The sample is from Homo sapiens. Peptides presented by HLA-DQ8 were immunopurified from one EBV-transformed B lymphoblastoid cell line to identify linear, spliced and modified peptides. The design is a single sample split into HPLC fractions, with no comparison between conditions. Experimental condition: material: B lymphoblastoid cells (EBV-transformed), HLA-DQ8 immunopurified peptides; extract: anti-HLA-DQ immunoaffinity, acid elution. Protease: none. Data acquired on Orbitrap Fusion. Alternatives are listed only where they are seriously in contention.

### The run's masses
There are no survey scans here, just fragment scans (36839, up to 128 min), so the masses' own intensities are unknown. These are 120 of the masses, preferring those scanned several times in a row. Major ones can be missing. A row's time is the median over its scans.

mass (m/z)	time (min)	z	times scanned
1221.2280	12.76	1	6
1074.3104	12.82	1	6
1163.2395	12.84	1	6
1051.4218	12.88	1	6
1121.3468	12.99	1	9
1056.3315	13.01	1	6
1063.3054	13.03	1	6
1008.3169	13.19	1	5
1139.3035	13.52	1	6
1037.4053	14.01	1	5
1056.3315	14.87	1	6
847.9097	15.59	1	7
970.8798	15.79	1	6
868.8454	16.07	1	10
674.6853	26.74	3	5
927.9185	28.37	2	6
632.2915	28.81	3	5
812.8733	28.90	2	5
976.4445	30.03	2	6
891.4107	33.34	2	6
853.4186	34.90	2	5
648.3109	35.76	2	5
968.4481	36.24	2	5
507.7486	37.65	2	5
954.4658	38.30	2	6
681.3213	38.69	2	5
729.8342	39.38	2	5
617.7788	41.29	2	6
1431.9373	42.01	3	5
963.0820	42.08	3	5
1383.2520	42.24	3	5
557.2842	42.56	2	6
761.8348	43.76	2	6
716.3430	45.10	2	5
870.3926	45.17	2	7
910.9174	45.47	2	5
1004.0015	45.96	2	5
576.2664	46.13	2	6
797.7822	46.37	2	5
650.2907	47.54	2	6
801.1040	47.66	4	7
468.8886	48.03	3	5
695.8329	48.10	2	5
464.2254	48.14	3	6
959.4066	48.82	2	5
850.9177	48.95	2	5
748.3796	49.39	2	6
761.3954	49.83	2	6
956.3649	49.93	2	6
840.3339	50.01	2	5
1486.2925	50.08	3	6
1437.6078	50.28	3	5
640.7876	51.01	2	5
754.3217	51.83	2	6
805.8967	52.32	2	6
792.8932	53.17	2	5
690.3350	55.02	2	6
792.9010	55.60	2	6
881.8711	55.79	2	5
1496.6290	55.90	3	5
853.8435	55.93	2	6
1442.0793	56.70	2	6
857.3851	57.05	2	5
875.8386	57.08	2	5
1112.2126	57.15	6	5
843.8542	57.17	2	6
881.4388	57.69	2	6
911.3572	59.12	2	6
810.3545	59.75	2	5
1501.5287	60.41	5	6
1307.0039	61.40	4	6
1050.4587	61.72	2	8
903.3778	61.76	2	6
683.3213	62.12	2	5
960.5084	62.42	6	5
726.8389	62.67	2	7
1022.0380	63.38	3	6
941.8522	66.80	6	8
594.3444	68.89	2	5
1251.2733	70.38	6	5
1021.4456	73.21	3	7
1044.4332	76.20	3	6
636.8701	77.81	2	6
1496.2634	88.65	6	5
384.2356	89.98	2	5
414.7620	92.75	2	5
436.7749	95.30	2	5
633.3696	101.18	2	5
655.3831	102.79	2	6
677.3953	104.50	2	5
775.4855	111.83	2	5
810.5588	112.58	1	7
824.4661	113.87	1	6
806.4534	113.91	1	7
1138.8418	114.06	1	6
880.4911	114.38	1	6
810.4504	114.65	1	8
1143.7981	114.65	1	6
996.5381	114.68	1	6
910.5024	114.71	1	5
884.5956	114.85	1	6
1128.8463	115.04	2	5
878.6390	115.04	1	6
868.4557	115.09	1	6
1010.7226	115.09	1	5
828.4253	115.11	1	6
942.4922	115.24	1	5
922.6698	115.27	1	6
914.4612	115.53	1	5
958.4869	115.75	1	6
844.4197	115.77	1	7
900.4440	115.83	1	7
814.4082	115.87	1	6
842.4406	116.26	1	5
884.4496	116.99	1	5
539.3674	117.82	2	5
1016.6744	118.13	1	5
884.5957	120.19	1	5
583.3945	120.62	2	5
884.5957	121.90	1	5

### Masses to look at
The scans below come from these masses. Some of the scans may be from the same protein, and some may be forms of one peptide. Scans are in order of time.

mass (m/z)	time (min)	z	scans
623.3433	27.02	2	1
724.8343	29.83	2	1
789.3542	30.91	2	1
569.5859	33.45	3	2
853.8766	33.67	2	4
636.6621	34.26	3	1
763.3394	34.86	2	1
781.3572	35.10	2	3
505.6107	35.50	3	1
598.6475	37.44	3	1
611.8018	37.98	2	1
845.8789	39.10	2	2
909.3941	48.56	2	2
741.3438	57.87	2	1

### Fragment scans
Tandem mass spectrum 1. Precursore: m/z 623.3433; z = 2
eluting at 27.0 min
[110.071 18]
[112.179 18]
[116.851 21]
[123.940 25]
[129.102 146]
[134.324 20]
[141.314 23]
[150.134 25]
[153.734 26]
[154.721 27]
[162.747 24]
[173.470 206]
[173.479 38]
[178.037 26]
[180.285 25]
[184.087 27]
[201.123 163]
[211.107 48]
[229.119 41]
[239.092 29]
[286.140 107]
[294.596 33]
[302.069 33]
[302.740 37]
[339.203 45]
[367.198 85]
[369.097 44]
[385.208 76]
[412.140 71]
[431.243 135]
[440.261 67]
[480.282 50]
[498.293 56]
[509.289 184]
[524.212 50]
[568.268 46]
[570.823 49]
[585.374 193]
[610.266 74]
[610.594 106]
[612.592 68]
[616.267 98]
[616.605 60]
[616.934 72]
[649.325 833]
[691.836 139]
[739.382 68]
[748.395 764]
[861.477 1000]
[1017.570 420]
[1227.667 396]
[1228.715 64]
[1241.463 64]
Assignments: 201.123: a(2) | 211.107: b(2)-H2O | 229.119: b(2) | 286.140: b(3) | 367.198: b(4)-H2O | 385.208: b(4) | 431.243: y(8)²⁺ | 480.282: b(5)-H2O | 498.293: b(5) | 509.289: y(10)²⁺ | 570.823: b(11)²⁺ | 649.325: y(6) | 748.395: y(7) | 861.477: y(8) | 1017.570: y(10)
Potential peptides:
1. EVGVLVGKDRSS (0.99)
Source protein: Profilin-1 (PFN1, P07737)

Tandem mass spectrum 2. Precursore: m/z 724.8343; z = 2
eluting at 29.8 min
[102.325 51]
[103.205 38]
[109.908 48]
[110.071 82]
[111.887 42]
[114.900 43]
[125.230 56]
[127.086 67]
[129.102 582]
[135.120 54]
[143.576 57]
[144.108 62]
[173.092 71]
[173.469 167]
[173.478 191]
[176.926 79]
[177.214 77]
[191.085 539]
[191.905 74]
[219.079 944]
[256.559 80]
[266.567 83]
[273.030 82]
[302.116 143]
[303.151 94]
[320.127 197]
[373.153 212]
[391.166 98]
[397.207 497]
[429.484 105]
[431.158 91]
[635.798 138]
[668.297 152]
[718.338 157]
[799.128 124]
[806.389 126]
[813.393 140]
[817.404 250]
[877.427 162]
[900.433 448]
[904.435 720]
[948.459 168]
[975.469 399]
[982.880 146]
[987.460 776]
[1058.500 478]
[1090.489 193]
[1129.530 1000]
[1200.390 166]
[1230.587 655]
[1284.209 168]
Assignments: 173.092: internal AT | 191.085: a(2) | 219.079: b(2) | 302.116: b(3)-H2O | 320.127: b(3) | 373.153: b(4)-H2O | 391.166: b(4) | 397.207: y(3) | 813.393: y(7) | 900.433: y(8) | 987.460: y(9) | 1058.500: y(10) | 1129.530: y(11) | 1230.587: y(12)
Potential peptides:
1. M(+15.99)ATAASSSSLEKSY (0.99)
Source protein: Actin, cytoplasmic 1 (ACTB, P60709) (or a close relative)
Likely interfering peptide: GGPM(+15.99)DASVEEEGVR, charge 2, m/z 724.82; its peaks: 718.338: y(6) | 817.404: y(7) | 904.435: y(8) | 975.469: y(9)

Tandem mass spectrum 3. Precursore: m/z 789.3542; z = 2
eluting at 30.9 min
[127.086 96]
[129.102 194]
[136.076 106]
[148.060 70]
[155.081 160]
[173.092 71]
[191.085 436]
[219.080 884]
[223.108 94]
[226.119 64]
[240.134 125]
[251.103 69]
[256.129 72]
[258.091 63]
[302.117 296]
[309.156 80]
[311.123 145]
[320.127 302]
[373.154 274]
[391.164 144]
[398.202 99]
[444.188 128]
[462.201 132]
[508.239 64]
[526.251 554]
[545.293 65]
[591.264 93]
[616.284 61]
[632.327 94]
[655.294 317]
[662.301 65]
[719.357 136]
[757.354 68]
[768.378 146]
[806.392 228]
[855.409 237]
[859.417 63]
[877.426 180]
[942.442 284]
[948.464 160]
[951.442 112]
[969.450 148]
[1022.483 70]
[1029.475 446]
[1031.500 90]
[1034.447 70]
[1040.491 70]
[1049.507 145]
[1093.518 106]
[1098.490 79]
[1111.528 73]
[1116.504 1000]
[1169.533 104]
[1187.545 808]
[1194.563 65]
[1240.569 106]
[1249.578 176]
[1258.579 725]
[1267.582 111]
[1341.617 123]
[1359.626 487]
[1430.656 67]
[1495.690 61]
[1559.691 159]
Against scan 2, the neutral mass is about 129.04 Da heavier. Shared peaks include that scan's b(2), b(3) and b(4). Shifted by that mass: scan 2's y(3) to 526.251 (y(4) here), y(7) to 942.442 (y(8) here), y(8) to 1029.475 (y(9) here), y(9) to 1116.504 (y(10) here), y(10) to 1187.545 (y(11) here).
Assignments: 136.076: imm. Y | 148.060: y(1) | 155.081: b(2)-CH4SO | 173.092: internal AT | 191.085: a(2) | 219.080: b(2) | 223.108: internal SY-CO | 251.103: internal SY | 256.129: b(3)-CH4SO | 302.117: b(3)-H2O | 311.123: y(2) | 320.127: b(3) | 373.154: b(4)-H2O | 391.164: b(4) | 398.202: b(5)-CH4SO | 444.188: b(5)-H2O | 462.201: b(5) | 508.239: y(4)-H2O | 526.251: y(4) | 655.294: y(5) | 757.354: p-CH4SO²⁺ | 768.378: y(6) | 855.409: y(7) | 859.417: b(10)-CH4SO | 942.442: y(8) | 1029.475: y(9) | 1034.447: b(11)-H2O | 1098.490: y(10)-H2O | 1116.504: y(10) | 1169.533: y(11)-H2O | 1187.545: y(11) | 1240.569: y(12)-H2O | 1249.578: b(13)-H2O | 1258.579: y(12) | 1267.582: b(13) | 1341.617: y(13)-H2O | 1359.626: y(13) | 1430.656: b(14)
Potential peptides:
1. M(+15.99)ATAASSSSLEKSYE (0.99)
Source protein: Actin, cytoplasmic 1 (ACTB, P60709) (or a close relative)

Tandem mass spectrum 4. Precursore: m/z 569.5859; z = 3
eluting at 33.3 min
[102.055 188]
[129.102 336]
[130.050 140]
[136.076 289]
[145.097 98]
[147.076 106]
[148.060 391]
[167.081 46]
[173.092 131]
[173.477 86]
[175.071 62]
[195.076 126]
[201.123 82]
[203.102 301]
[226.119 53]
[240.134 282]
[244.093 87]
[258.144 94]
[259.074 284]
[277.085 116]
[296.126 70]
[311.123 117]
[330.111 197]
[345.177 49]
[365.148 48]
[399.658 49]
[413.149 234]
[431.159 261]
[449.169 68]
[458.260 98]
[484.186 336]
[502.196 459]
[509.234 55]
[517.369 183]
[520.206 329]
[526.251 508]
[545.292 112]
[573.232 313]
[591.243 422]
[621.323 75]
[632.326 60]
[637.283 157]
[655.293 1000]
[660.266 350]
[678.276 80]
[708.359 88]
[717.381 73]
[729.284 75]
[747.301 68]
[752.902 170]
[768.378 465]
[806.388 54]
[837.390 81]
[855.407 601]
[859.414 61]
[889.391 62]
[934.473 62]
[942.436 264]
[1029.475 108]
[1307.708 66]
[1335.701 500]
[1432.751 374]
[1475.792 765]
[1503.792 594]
Compared with scan 3, this peptide measures about 129.04 Da heavier. Recurring here: that scan's y(1), y(2), y(4), y(5), y(6), y(7), y(8) and y(9). Moved by the same mass: that scan's b(3) to 449.169 (b(4) here), b(4) to 520.206 (b(5) here), b(5) to 591.243 (b(6) here).
Assignments: 102.055: a(1) | 130.050: y(1)-H2O | 136.076: imm. Y | 145.097: internal AT-CO | 147.076: internal SS-CO | 148.060: y(1) | 173.092: internal AT | 175.071: internal SS | 201.123: internal SL | 240.134: internal EK-H2O | 258.144: internal EK | 259.074: b(2)-H2O | 277.085: b(2) | 311.123: y(2) | 330.111: b(3)-H2O | 345.177: internal EKS | 431.159: b(4)-H2O | 449.169: b(4) | 458.260: internal SLEK | 502.196: b(5)-H2O | 520.206: b(5) | 526.251: y(4) | 573.232: b(6)-H2O | 591.243: b(6) | 637.283: y(5)-H2O | 655.293: y(5) | 660.266: b(7)-H2O | 678.276: b(7) | 747.301: b(8)-H2O | 768.378: y(6) | 837.390: y(7)-H2O | 855.407: y(7) | 942.436: y(8) | 1029.475: y(9)
Potential peptides:
1. EM(+15.99)ATAASSSSLEKSYE (0.99)
Source protein: Actin, cytoplasmic 1 (ACTB, P60709) (or a close relative)

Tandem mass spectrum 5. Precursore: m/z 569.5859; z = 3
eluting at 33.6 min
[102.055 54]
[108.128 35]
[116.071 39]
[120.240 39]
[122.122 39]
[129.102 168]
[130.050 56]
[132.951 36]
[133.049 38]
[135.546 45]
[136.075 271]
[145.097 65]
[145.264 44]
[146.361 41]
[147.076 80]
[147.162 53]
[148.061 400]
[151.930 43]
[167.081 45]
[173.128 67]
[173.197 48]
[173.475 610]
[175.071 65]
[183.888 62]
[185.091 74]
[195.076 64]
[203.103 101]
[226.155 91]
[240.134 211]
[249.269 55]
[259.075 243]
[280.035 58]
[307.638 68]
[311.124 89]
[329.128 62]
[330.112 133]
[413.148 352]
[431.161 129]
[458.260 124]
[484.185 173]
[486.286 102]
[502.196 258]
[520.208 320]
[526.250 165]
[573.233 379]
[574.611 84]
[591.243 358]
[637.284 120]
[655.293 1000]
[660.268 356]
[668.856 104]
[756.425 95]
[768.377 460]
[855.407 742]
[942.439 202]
The same precursor as scan 4 and at about the same time. The peaks in common include that scan's b(6), y(1), y(2), y(4), y(5), y(6), y(7) and y(8).
Assignments: 102.055: a(1) | 130.050: y(1)-H2O | 136.075: imm. Y | 147.076: internal SS-CO | 148.061: y(1) | 175.071: internal SS | 259.075: b(2)-H2O | 311.124: y(2) | 330.112: b(3)-H2O | 431.161: b(4)-H2O | 458.260: internal SLEK | 502.196: b(5)-H2O | 520.208: b(5) | 526.250: y(4) | 573.233: b(6)-H2O | 591.243: b(6) | 637.284: y(5)-H2O | 655.293: y(5) | 660.268: b(7)-H2O | 768.377: y(6) | 855.407: y(7) | 942.439: y(8)
Potential peptides:
1. EM(+15.99)ATAASSSSLEKSYE (0.99)
Source protein: Actin, cytoplasmic 1 (ACTB, P60709) (or a close relative)

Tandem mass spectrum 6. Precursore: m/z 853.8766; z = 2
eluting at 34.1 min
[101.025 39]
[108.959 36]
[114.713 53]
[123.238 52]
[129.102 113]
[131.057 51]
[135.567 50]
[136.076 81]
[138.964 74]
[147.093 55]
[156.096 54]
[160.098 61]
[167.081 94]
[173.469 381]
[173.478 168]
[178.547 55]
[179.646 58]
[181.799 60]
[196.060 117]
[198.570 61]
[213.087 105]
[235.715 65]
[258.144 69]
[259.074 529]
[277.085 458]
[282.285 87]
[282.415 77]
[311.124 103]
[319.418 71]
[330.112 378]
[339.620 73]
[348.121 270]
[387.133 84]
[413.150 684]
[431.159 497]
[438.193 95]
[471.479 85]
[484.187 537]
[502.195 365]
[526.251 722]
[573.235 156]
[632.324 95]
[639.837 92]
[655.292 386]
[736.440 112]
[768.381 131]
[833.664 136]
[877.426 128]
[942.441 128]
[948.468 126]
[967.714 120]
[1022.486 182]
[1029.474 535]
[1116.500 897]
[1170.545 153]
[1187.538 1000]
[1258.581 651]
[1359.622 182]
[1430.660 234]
The same neutral mass as scan 4, in a different charge state. Recurring here: that scan's b(2), y(2), y(4), y(5), y(6), y(8) and y(9).
Assignments: 136.076: imm. Y | 213.087: b(2)-CH4SO | 258.144: internal EK | 259.074: b(2)-H2O | 277.085: b(2) | 311.124: y(2) | 330.112: b(3)-H2O | 348.121: b(3) | 431.159: b(4)-H2O | 502.195: b(5)-H2O | 526.251: y(4) | 573.235: b(6)-H2O | 655.292: y(5) | 768.381: y(6) | 942.441: y(8) | 1029.474: y(9) | 1116.500: y(10) | 1187.538: y(11) | 1258.581: y(12) | 1359.622: y(13) | 1430.660: y(14)
Potential peptides:
1. EM(+15.99)ATAASSSSLEKSYE (0.99)
Source protein: Actin, cytoplasmic 1 (ACTB, P60709) (or a close relative)

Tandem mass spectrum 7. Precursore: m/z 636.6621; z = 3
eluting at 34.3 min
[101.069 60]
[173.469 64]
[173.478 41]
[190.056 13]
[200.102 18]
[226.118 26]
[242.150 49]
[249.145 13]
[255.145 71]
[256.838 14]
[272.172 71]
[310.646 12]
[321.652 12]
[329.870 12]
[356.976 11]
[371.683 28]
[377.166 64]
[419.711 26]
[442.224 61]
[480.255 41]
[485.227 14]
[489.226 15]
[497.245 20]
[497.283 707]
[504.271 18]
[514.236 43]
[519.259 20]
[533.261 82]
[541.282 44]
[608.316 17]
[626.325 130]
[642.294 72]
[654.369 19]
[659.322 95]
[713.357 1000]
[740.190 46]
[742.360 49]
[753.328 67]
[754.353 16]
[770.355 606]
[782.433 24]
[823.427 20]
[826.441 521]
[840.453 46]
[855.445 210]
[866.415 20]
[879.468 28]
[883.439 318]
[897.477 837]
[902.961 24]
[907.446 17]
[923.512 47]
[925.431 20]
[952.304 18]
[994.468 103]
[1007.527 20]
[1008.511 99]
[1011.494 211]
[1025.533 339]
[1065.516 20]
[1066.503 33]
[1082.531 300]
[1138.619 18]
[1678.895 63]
Assignments: 101.069: imm. Q | 200.102: internal QA | 226.118: internal PQ | 242.150: internal QL | 249.145: y(4)²⁺ | 255.145: y(2)-NH3 | 272.172: y(2) | 321.652: b(5)²⁺ | 377.166: b(6)-NH3²⁺ | 442.224: b(7)²⁺ | 480.255: y(4)-NH3 | 497.245: b(8)-H2O²⁺ | 497.283: y(4) | 504.271: y(9)-H2O²⁺ | 514.236: b(4) | 533.261: b(9)-NH3²⁺ | 541.282: internal QRQQ | 608.316: y(5)-H2O | 626.325: y(5) | 642.294: b(5) | 713.357: y(6) | 742.360: a(6) | 753.328: b(6)-NH3 | 770.355: b(6) | 826.441: y(7) | 855.445: a(7) | 866.415: b(7)-NH3 | 879.468: y(8)-H2O | 883.439: b(7) | 897.477: y(8) | 994.468: b(8)-NH3 | 1007.527: y(9)-H2O | 1008.511: y(9)-NH3 | 1011.494: b(8) | 1025.533: y(9) | 1065.516: b(9)-NH3 | 1082.531: b(9) | 1138.619: y(10) | 1678.895: y(14)
Potential peptides:
1. NDQRQQLQALSEPQPR (0.99)
Source protein: Golgi membrane protein 1 (GOLM1, Q8NBJ4)

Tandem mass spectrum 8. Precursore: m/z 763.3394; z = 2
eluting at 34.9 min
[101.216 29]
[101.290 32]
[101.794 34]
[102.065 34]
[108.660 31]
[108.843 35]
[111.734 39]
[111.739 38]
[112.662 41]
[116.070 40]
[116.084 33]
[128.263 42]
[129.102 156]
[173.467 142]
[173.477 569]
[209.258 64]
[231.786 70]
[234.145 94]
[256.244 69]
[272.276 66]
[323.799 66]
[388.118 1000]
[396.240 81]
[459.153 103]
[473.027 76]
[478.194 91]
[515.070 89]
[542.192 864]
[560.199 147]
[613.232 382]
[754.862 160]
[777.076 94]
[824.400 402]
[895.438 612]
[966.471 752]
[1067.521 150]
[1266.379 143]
Assignments: 234.145: y(2) | 388.118: b(3) | 459.153: b(4) | 542.192: b(5)-H2O | 560.199: b(5) | 613.232: b(6)-H2O | 824.400: y(8) | 895.438: y(9) | 966.471: y(10) | 1067.521: y(11)
Potential peptides:
1. (-17.03)-QEM(+15.99)ATAASSSSLEKS (0.90)
Source protein: Actin, cytoplasmic 1 (ACTB, P60709) (or a close relative)

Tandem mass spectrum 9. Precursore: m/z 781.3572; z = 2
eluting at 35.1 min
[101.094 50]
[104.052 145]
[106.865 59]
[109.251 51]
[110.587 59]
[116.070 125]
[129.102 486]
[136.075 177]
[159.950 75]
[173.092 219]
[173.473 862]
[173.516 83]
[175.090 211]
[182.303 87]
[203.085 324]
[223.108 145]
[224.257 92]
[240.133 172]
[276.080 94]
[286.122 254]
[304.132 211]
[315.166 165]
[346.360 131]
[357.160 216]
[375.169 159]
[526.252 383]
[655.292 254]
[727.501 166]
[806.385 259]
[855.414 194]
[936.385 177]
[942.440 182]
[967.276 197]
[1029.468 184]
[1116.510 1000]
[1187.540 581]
Compared with scan 3, the neutral mass is about 15.99 Da lighter. The peaks in common include scan 3's y(4), y(5), y(7), y(8), y(9), y(10) and y(11). Shifted by that mass: scan 3's b(2) to 203.085, b(3) to 304.132, b(4) to 375.169.
Assignments: 104.052: imm. M | 136.075: imm. Y | 173.092: internal AT | 175.090: a(2) | 203.085: b(2) | 286.122: b(3)-H2O | 304.132: b(3) | 315.166: internal ATAA | 357.160: b(4)-H2O | 375.169: b(4) | 526.252: y(4) | 655.292: y(5) | 855.414: y(7) | 942.440: y(8) | 1029.468: y(9) | 1116.510: y(10) | 1187.540: y(11)
Potential peptides:
1. MATAASSSSLEKSYE (0.99)
Source protein: Actin, cytoplasmic 1 (ACTB, P60709) (or a close relative)

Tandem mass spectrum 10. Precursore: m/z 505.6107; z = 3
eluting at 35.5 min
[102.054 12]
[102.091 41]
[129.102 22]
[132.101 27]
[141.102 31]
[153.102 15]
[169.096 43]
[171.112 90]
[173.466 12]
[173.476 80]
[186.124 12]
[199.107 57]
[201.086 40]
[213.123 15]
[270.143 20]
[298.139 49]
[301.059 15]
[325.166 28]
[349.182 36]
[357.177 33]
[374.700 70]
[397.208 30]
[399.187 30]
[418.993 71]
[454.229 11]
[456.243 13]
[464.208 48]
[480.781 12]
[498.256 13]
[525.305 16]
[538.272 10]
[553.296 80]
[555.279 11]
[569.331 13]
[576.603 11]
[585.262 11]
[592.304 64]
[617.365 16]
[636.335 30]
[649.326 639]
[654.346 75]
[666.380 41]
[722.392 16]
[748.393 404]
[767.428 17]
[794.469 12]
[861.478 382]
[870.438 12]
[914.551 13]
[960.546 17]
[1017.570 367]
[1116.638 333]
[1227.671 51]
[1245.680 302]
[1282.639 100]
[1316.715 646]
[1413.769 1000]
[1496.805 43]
Compared with scan 1, this peptide measures about 269.14 Da heavier. Shared peaks include that scan's y(6), y(7), y(8) and y(10). Moved by the same mass: that scan's b(2) to 498.256 (b(5) here), b(3) to 555.279 (b(6) here), b(4) to 654.346 (b(7) here), b(5) to 767.428 (b(8) here).
Assignments: 102.054: imm. E | 141.102: internal PA-CO | 169.096: internal PA | 171.112: a(2) | 186.124: internal GK | 199.107: b(2) | 201.086: internal AE | 270.143: b(3) | 298.139: internal PAE | 325.166: y(6)²⁺ | 349.182: y(3) | 357.177: internal AEVG | 374.700: y(7)²⁺ | 397.208: internal PAEV | 399.187: b(4) | 454.229: internal PAEVG | 464.208: y(4) | 480.781: y(9)²⁺ | 498.256: b(5) | 553.296: internal PAEVGV | 555.279: b(6) | 592.304: y(5) | 636.335: b(7)-H2O | 649.326: y(6) | 654.346: b(7) | 748.393: y(7) | 767.428: b(8) | 861.478: y(8) | 960.546: y(9) | 1017.570: y(10) | 1116.638: y(11) | 1227.671: y(12)-H2O | 1245.680: y(12) | 1316.715: y(13) | 1413.769: y(14)
Potential peptides:
1. TPAEVGVLVGKDRSS (0.99)
Source protein: Profilin-1 (PFN1, P07737)

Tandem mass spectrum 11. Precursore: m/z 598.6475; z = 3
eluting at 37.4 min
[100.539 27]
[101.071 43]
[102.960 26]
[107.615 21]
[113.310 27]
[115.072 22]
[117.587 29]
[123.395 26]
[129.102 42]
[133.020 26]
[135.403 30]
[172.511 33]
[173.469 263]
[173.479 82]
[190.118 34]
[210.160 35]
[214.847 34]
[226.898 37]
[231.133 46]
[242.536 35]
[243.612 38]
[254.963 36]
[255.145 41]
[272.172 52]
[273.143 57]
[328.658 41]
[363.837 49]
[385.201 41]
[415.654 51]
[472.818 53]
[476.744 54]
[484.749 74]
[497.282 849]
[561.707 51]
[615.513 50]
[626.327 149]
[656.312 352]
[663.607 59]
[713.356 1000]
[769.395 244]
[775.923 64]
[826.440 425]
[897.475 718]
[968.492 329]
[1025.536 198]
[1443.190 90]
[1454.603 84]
Relative to scan 7, this peptide measures about 114.04 Da lighter. The peaks in common include that scan's y(2), y(4), y(5), y(6), y(7), y(8) and y(9). Moved by the same mass, divided by the ion's charge: that scan's b(6) to 656.312 (b(5) here), b(7) to 769.395 (b(6) here), b(7)²⁺ to 385.201 (b(6)²⁺ here), b(9) to 968.492 (b(8) here).
Assignments: 101.071: imm. Q | 255.145: y(2)-NH3 | 272.172: y(2) | 328.658: b(5)²⁺ | 385.201: b(6)²⁺ | 484.749: b(8)²⁺ | 497.282: y(4) | 626.327: y(5) | 656.312: b(5) | 713.356: y(6) | 769.395: b(6) | 775.923: y(13)²⁺ | 826.440: y(7) | 897.475: y(8) | 968.492: b(8) | 1025.536: y(9)
Potential peptides:
1. DQRQQLQALSEPQPR (0.99)
Source protein: Golgi membrane protein 1 (GOLM1, Q8NBJ4)

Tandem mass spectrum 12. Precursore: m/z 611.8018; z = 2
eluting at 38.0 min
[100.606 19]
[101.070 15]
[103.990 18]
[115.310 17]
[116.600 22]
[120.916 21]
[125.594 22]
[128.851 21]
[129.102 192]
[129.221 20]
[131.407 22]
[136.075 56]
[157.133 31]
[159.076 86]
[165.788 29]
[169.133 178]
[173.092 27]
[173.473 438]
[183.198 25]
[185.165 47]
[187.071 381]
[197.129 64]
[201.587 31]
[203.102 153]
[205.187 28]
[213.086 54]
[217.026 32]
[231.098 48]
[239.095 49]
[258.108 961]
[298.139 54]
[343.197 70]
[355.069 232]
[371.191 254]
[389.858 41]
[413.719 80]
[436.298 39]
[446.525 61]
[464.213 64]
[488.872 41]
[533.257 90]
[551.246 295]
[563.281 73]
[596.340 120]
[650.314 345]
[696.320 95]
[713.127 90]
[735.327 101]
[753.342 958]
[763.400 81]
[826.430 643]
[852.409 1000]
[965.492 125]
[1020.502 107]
Assignments: 136.075: imm. Y | 159.076: a(2) | 187.071: b(2) | 203.102: y(2) | 258.108: b(3) | 343.197: a(4) | 371.191: b(4) | 464.213: internal GYKD | 533.257: y(5) | 696.320: y(6) | 735.327: y(7)-H2O | 753.342: y(7) | 852.409: y(8) | 965.492: y(9) | 1020.502: b(10)
Potential peptides:
1. DAAIVGYKDSPS (0.99)
Source protein: Profilin-1 (PFN1, P07737)

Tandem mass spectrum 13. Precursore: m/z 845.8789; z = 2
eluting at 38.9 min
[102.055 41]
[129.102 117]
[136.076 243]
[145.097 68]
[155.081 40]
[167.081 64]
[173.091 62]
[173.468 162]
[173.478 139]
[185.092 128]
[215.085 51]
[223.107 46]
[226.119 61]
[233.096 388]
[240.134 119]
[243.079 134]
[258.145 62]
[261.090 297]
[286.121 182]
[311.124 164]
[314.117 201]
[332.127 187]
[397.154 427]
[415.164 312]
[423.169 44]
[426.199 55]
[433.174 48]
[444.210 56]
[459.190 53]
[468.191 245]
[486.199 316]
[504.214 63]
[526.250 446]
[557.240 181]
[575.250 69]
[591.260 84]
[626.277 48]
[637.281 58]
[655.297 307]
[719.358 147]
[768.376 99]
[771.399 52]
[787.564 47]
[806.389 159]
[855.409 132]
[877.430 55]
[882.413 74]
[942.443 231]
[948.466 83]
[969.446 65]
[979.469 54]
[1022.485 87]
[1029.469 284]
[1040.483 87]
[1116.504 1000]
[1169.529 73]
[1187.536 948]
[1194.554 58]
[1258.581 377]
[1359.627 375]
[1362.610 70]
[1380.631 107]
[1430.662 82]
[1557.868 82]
Compared with scan 4, the neutral mass is about 15.99 Da lighter. The peaks in common include that scan's y(2), y(4), y(5), y(6), y(7), y(8) and y(9). Shifted by that mass: that scan's b(2) to 261.090, b(4) to 433.174, b(5) to 504.214, b(6) to 575.250.
Assignments: 102.055: a(1) | 136.076: imm. Y | 145.097: internal AT-CO | 155.081: internal AT-H2O | 173.091: internal AT | 233.096: a(2) | 240.134: internal EK-H2O | 243.079: b(2)-H2O | 258.145: internal EK | 261.090: b(2) | 311.124: y(2) | 314.117: b(3)-H2O | 332.127: b(3) | 415.164: b(4)-H2O | 433.174: b(4) | 486.199: b(5)-H2O | 504.214: b(5) | 526.250: y(4) | 557.240: b(6)-H2O | 575.250: b(6) | 637.281: y(5)-H2O | 655.297: y(5) | 768.376: y(6) | 855.409: y(7) | 942.443: y(8) | 1029.469: y(9) | 1116.504: y(10) | 1169.529: y(11)-H2O | 1187.536: y(11) | 1258.581: y(12) | 1359.627: y(13) | 1362.610: b(14)-H2O | 1380.631: b(14) | 1430.662: y(14)
Potential peptides:
1. EMATAASSSSLEKSYE (0.99)
Source protein: Actin, cytoplasmic 1 (ACTB, P60709) (or a close relative)

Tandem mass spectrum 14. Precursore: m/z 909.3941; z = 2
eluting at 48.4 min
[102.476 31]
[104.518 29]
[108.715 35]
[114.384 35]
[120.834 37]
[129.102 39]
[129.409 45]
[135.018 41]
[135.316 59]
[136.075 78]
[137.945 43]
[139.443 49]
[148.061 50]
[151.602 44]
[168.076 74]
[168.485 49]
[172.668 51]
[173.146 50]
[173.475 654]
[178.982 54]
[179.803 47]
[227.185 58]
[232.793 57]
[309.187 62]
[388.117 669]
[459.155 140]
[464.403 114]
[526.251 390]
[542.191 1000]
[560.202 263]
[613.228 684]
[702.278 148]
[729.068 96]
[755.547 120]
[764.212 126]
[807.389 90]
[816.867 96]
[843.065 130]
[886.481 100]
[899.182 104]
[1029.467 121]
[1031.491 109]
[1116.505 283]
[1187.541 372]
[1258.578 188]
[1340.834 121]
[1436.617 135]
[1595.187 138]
Against scan 8, this peptide measures about 292.11 Da heavier. Shared peaks include that scan's b(3), b(4) and b(5). Shifted by that mass: that scan's y(2) to 526.251 (y(4) here), y(8) to 1116.505 (y(10) here), y(9) to 1187.541 (y(11) here), y(10) to 1258.578 (y(12) here).
Assignments: 136.075: imm. Y | 148.061: y(1) | 388.117: b(3) | 459.155: b(4) | 526.251: y(4) | 542.191: b(5)-H2O | 560.202: b(5) | 613.228: b(6)-H2O | 702.278: b(7) | 1029.467: y(9) | 1116.505: y(10) | 1187.541: y(11) | 1258.578: y(12)
Potential peptides:
1. (-17.03)-QEM(+15.99)ATAASSSSLEKSYE (0.99)
Source protein: Actin, cytoplasmic 1 (ACTB, P60709) (or a close relative)

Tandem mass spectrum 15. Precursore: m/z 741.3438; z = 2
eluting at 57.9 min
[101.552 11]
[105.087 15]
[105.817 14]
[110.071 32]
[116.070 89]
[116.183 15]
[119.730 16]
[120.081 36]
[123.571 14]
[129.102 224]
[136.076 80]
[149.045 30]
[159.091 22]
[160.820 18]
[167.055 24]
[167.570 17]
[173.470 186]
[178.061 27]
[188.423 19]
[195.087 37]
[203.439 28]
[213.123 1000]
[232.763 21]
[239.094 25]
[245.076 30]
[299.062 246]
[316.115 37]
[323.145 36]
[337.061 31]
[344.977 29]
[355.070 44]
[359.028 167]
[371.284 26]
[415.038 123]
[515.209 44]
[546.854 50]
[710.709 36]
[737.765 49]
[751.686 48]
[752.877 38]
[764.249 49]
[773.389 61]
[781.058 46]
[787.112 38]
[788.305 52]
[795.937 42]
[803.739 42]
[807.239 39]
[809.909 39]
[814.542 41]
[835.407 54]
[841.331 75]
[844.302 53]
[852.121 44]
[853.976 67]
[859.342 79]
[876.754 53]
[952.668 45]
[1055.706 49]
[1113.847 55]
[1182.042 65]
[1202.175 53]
Assignments: 116.070: y(1) | 213.123: y(2) | 245.076: b(2) | 316.115: b(3) | 515.209: b(6) | 788.305: b(9) | 841.331: b(10)-H2O | 859.342: b(10)
Potential peptides:
1. DEAAGATGDAIEPAPP (0.90)
Source protein: MARCKS-related protein (MARCKSL1, P49006)

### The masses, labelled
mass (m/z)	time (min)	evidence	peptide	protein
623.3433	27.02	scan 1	EVGVLVGKDRSS	PFN1
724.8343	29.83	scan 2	M(+15.99)ATAASSSSLEKSY	ACTB (or a close relative)
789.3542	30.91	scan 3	M(+15.99)ATAASSSSLEKSYE	ACTB (or a close relative)
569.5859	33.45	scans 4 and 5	EM(+15.99)ATAASSSSLEKSYE	ACTB (or a close relative)
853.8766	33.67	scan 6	EM(+15.99)ATAASSSSLEKSYE	ACTB (or a close relative)
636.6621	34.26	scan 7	NDQRQQLQALSEPQPR	GOLM1
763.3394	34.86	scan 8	(-17.03)-QEM(+15.99)ATAASSSSLEKS	ACTB (or a close relative)
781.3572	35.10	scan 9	MATAASSSSLEKSYE	ACTB (or a close relative)
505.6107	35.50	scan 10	TPAEVGVLVGKDRSS	PFN1
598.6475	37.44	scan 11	DQRQQLQALSEPQPR	GOLM1
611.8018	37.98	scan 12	DAAIVGYKDSPS	PFN1
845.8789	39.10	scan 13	EMATAASSSSLEKSYE	ACTB (or a close relative)
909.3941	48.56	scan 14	(-17.03)-QEM(+15.99)ATAASSSSLEKSYE	ACTB (or a close relative)
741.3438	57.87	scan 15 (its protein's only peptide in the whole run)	DEAAGATGDAIEPAPP	MARCKSL1 (rests on one peptide)

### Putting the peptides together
- Scans 1, 10 and 12: 3 peptides of Profilin-1 (PFN1, P07737). These scans cover residues 19-30 and 44-58 of its 140 residues.
- Scans 2, 3, 4, 5, 6, 8, 9, 13 and 14: 5 peptides of Actin, cytoplasmic 1 (ACTB, P60709). These scans cover residues 225-241 of its 375 residues. Each could also come from a close relative.
- Scans 7 and 11: 2 peptides of Golgi membrane protein 1 (GOLM1, Q8NBJ4). These scans cover residues 194-209 of its 401 residues.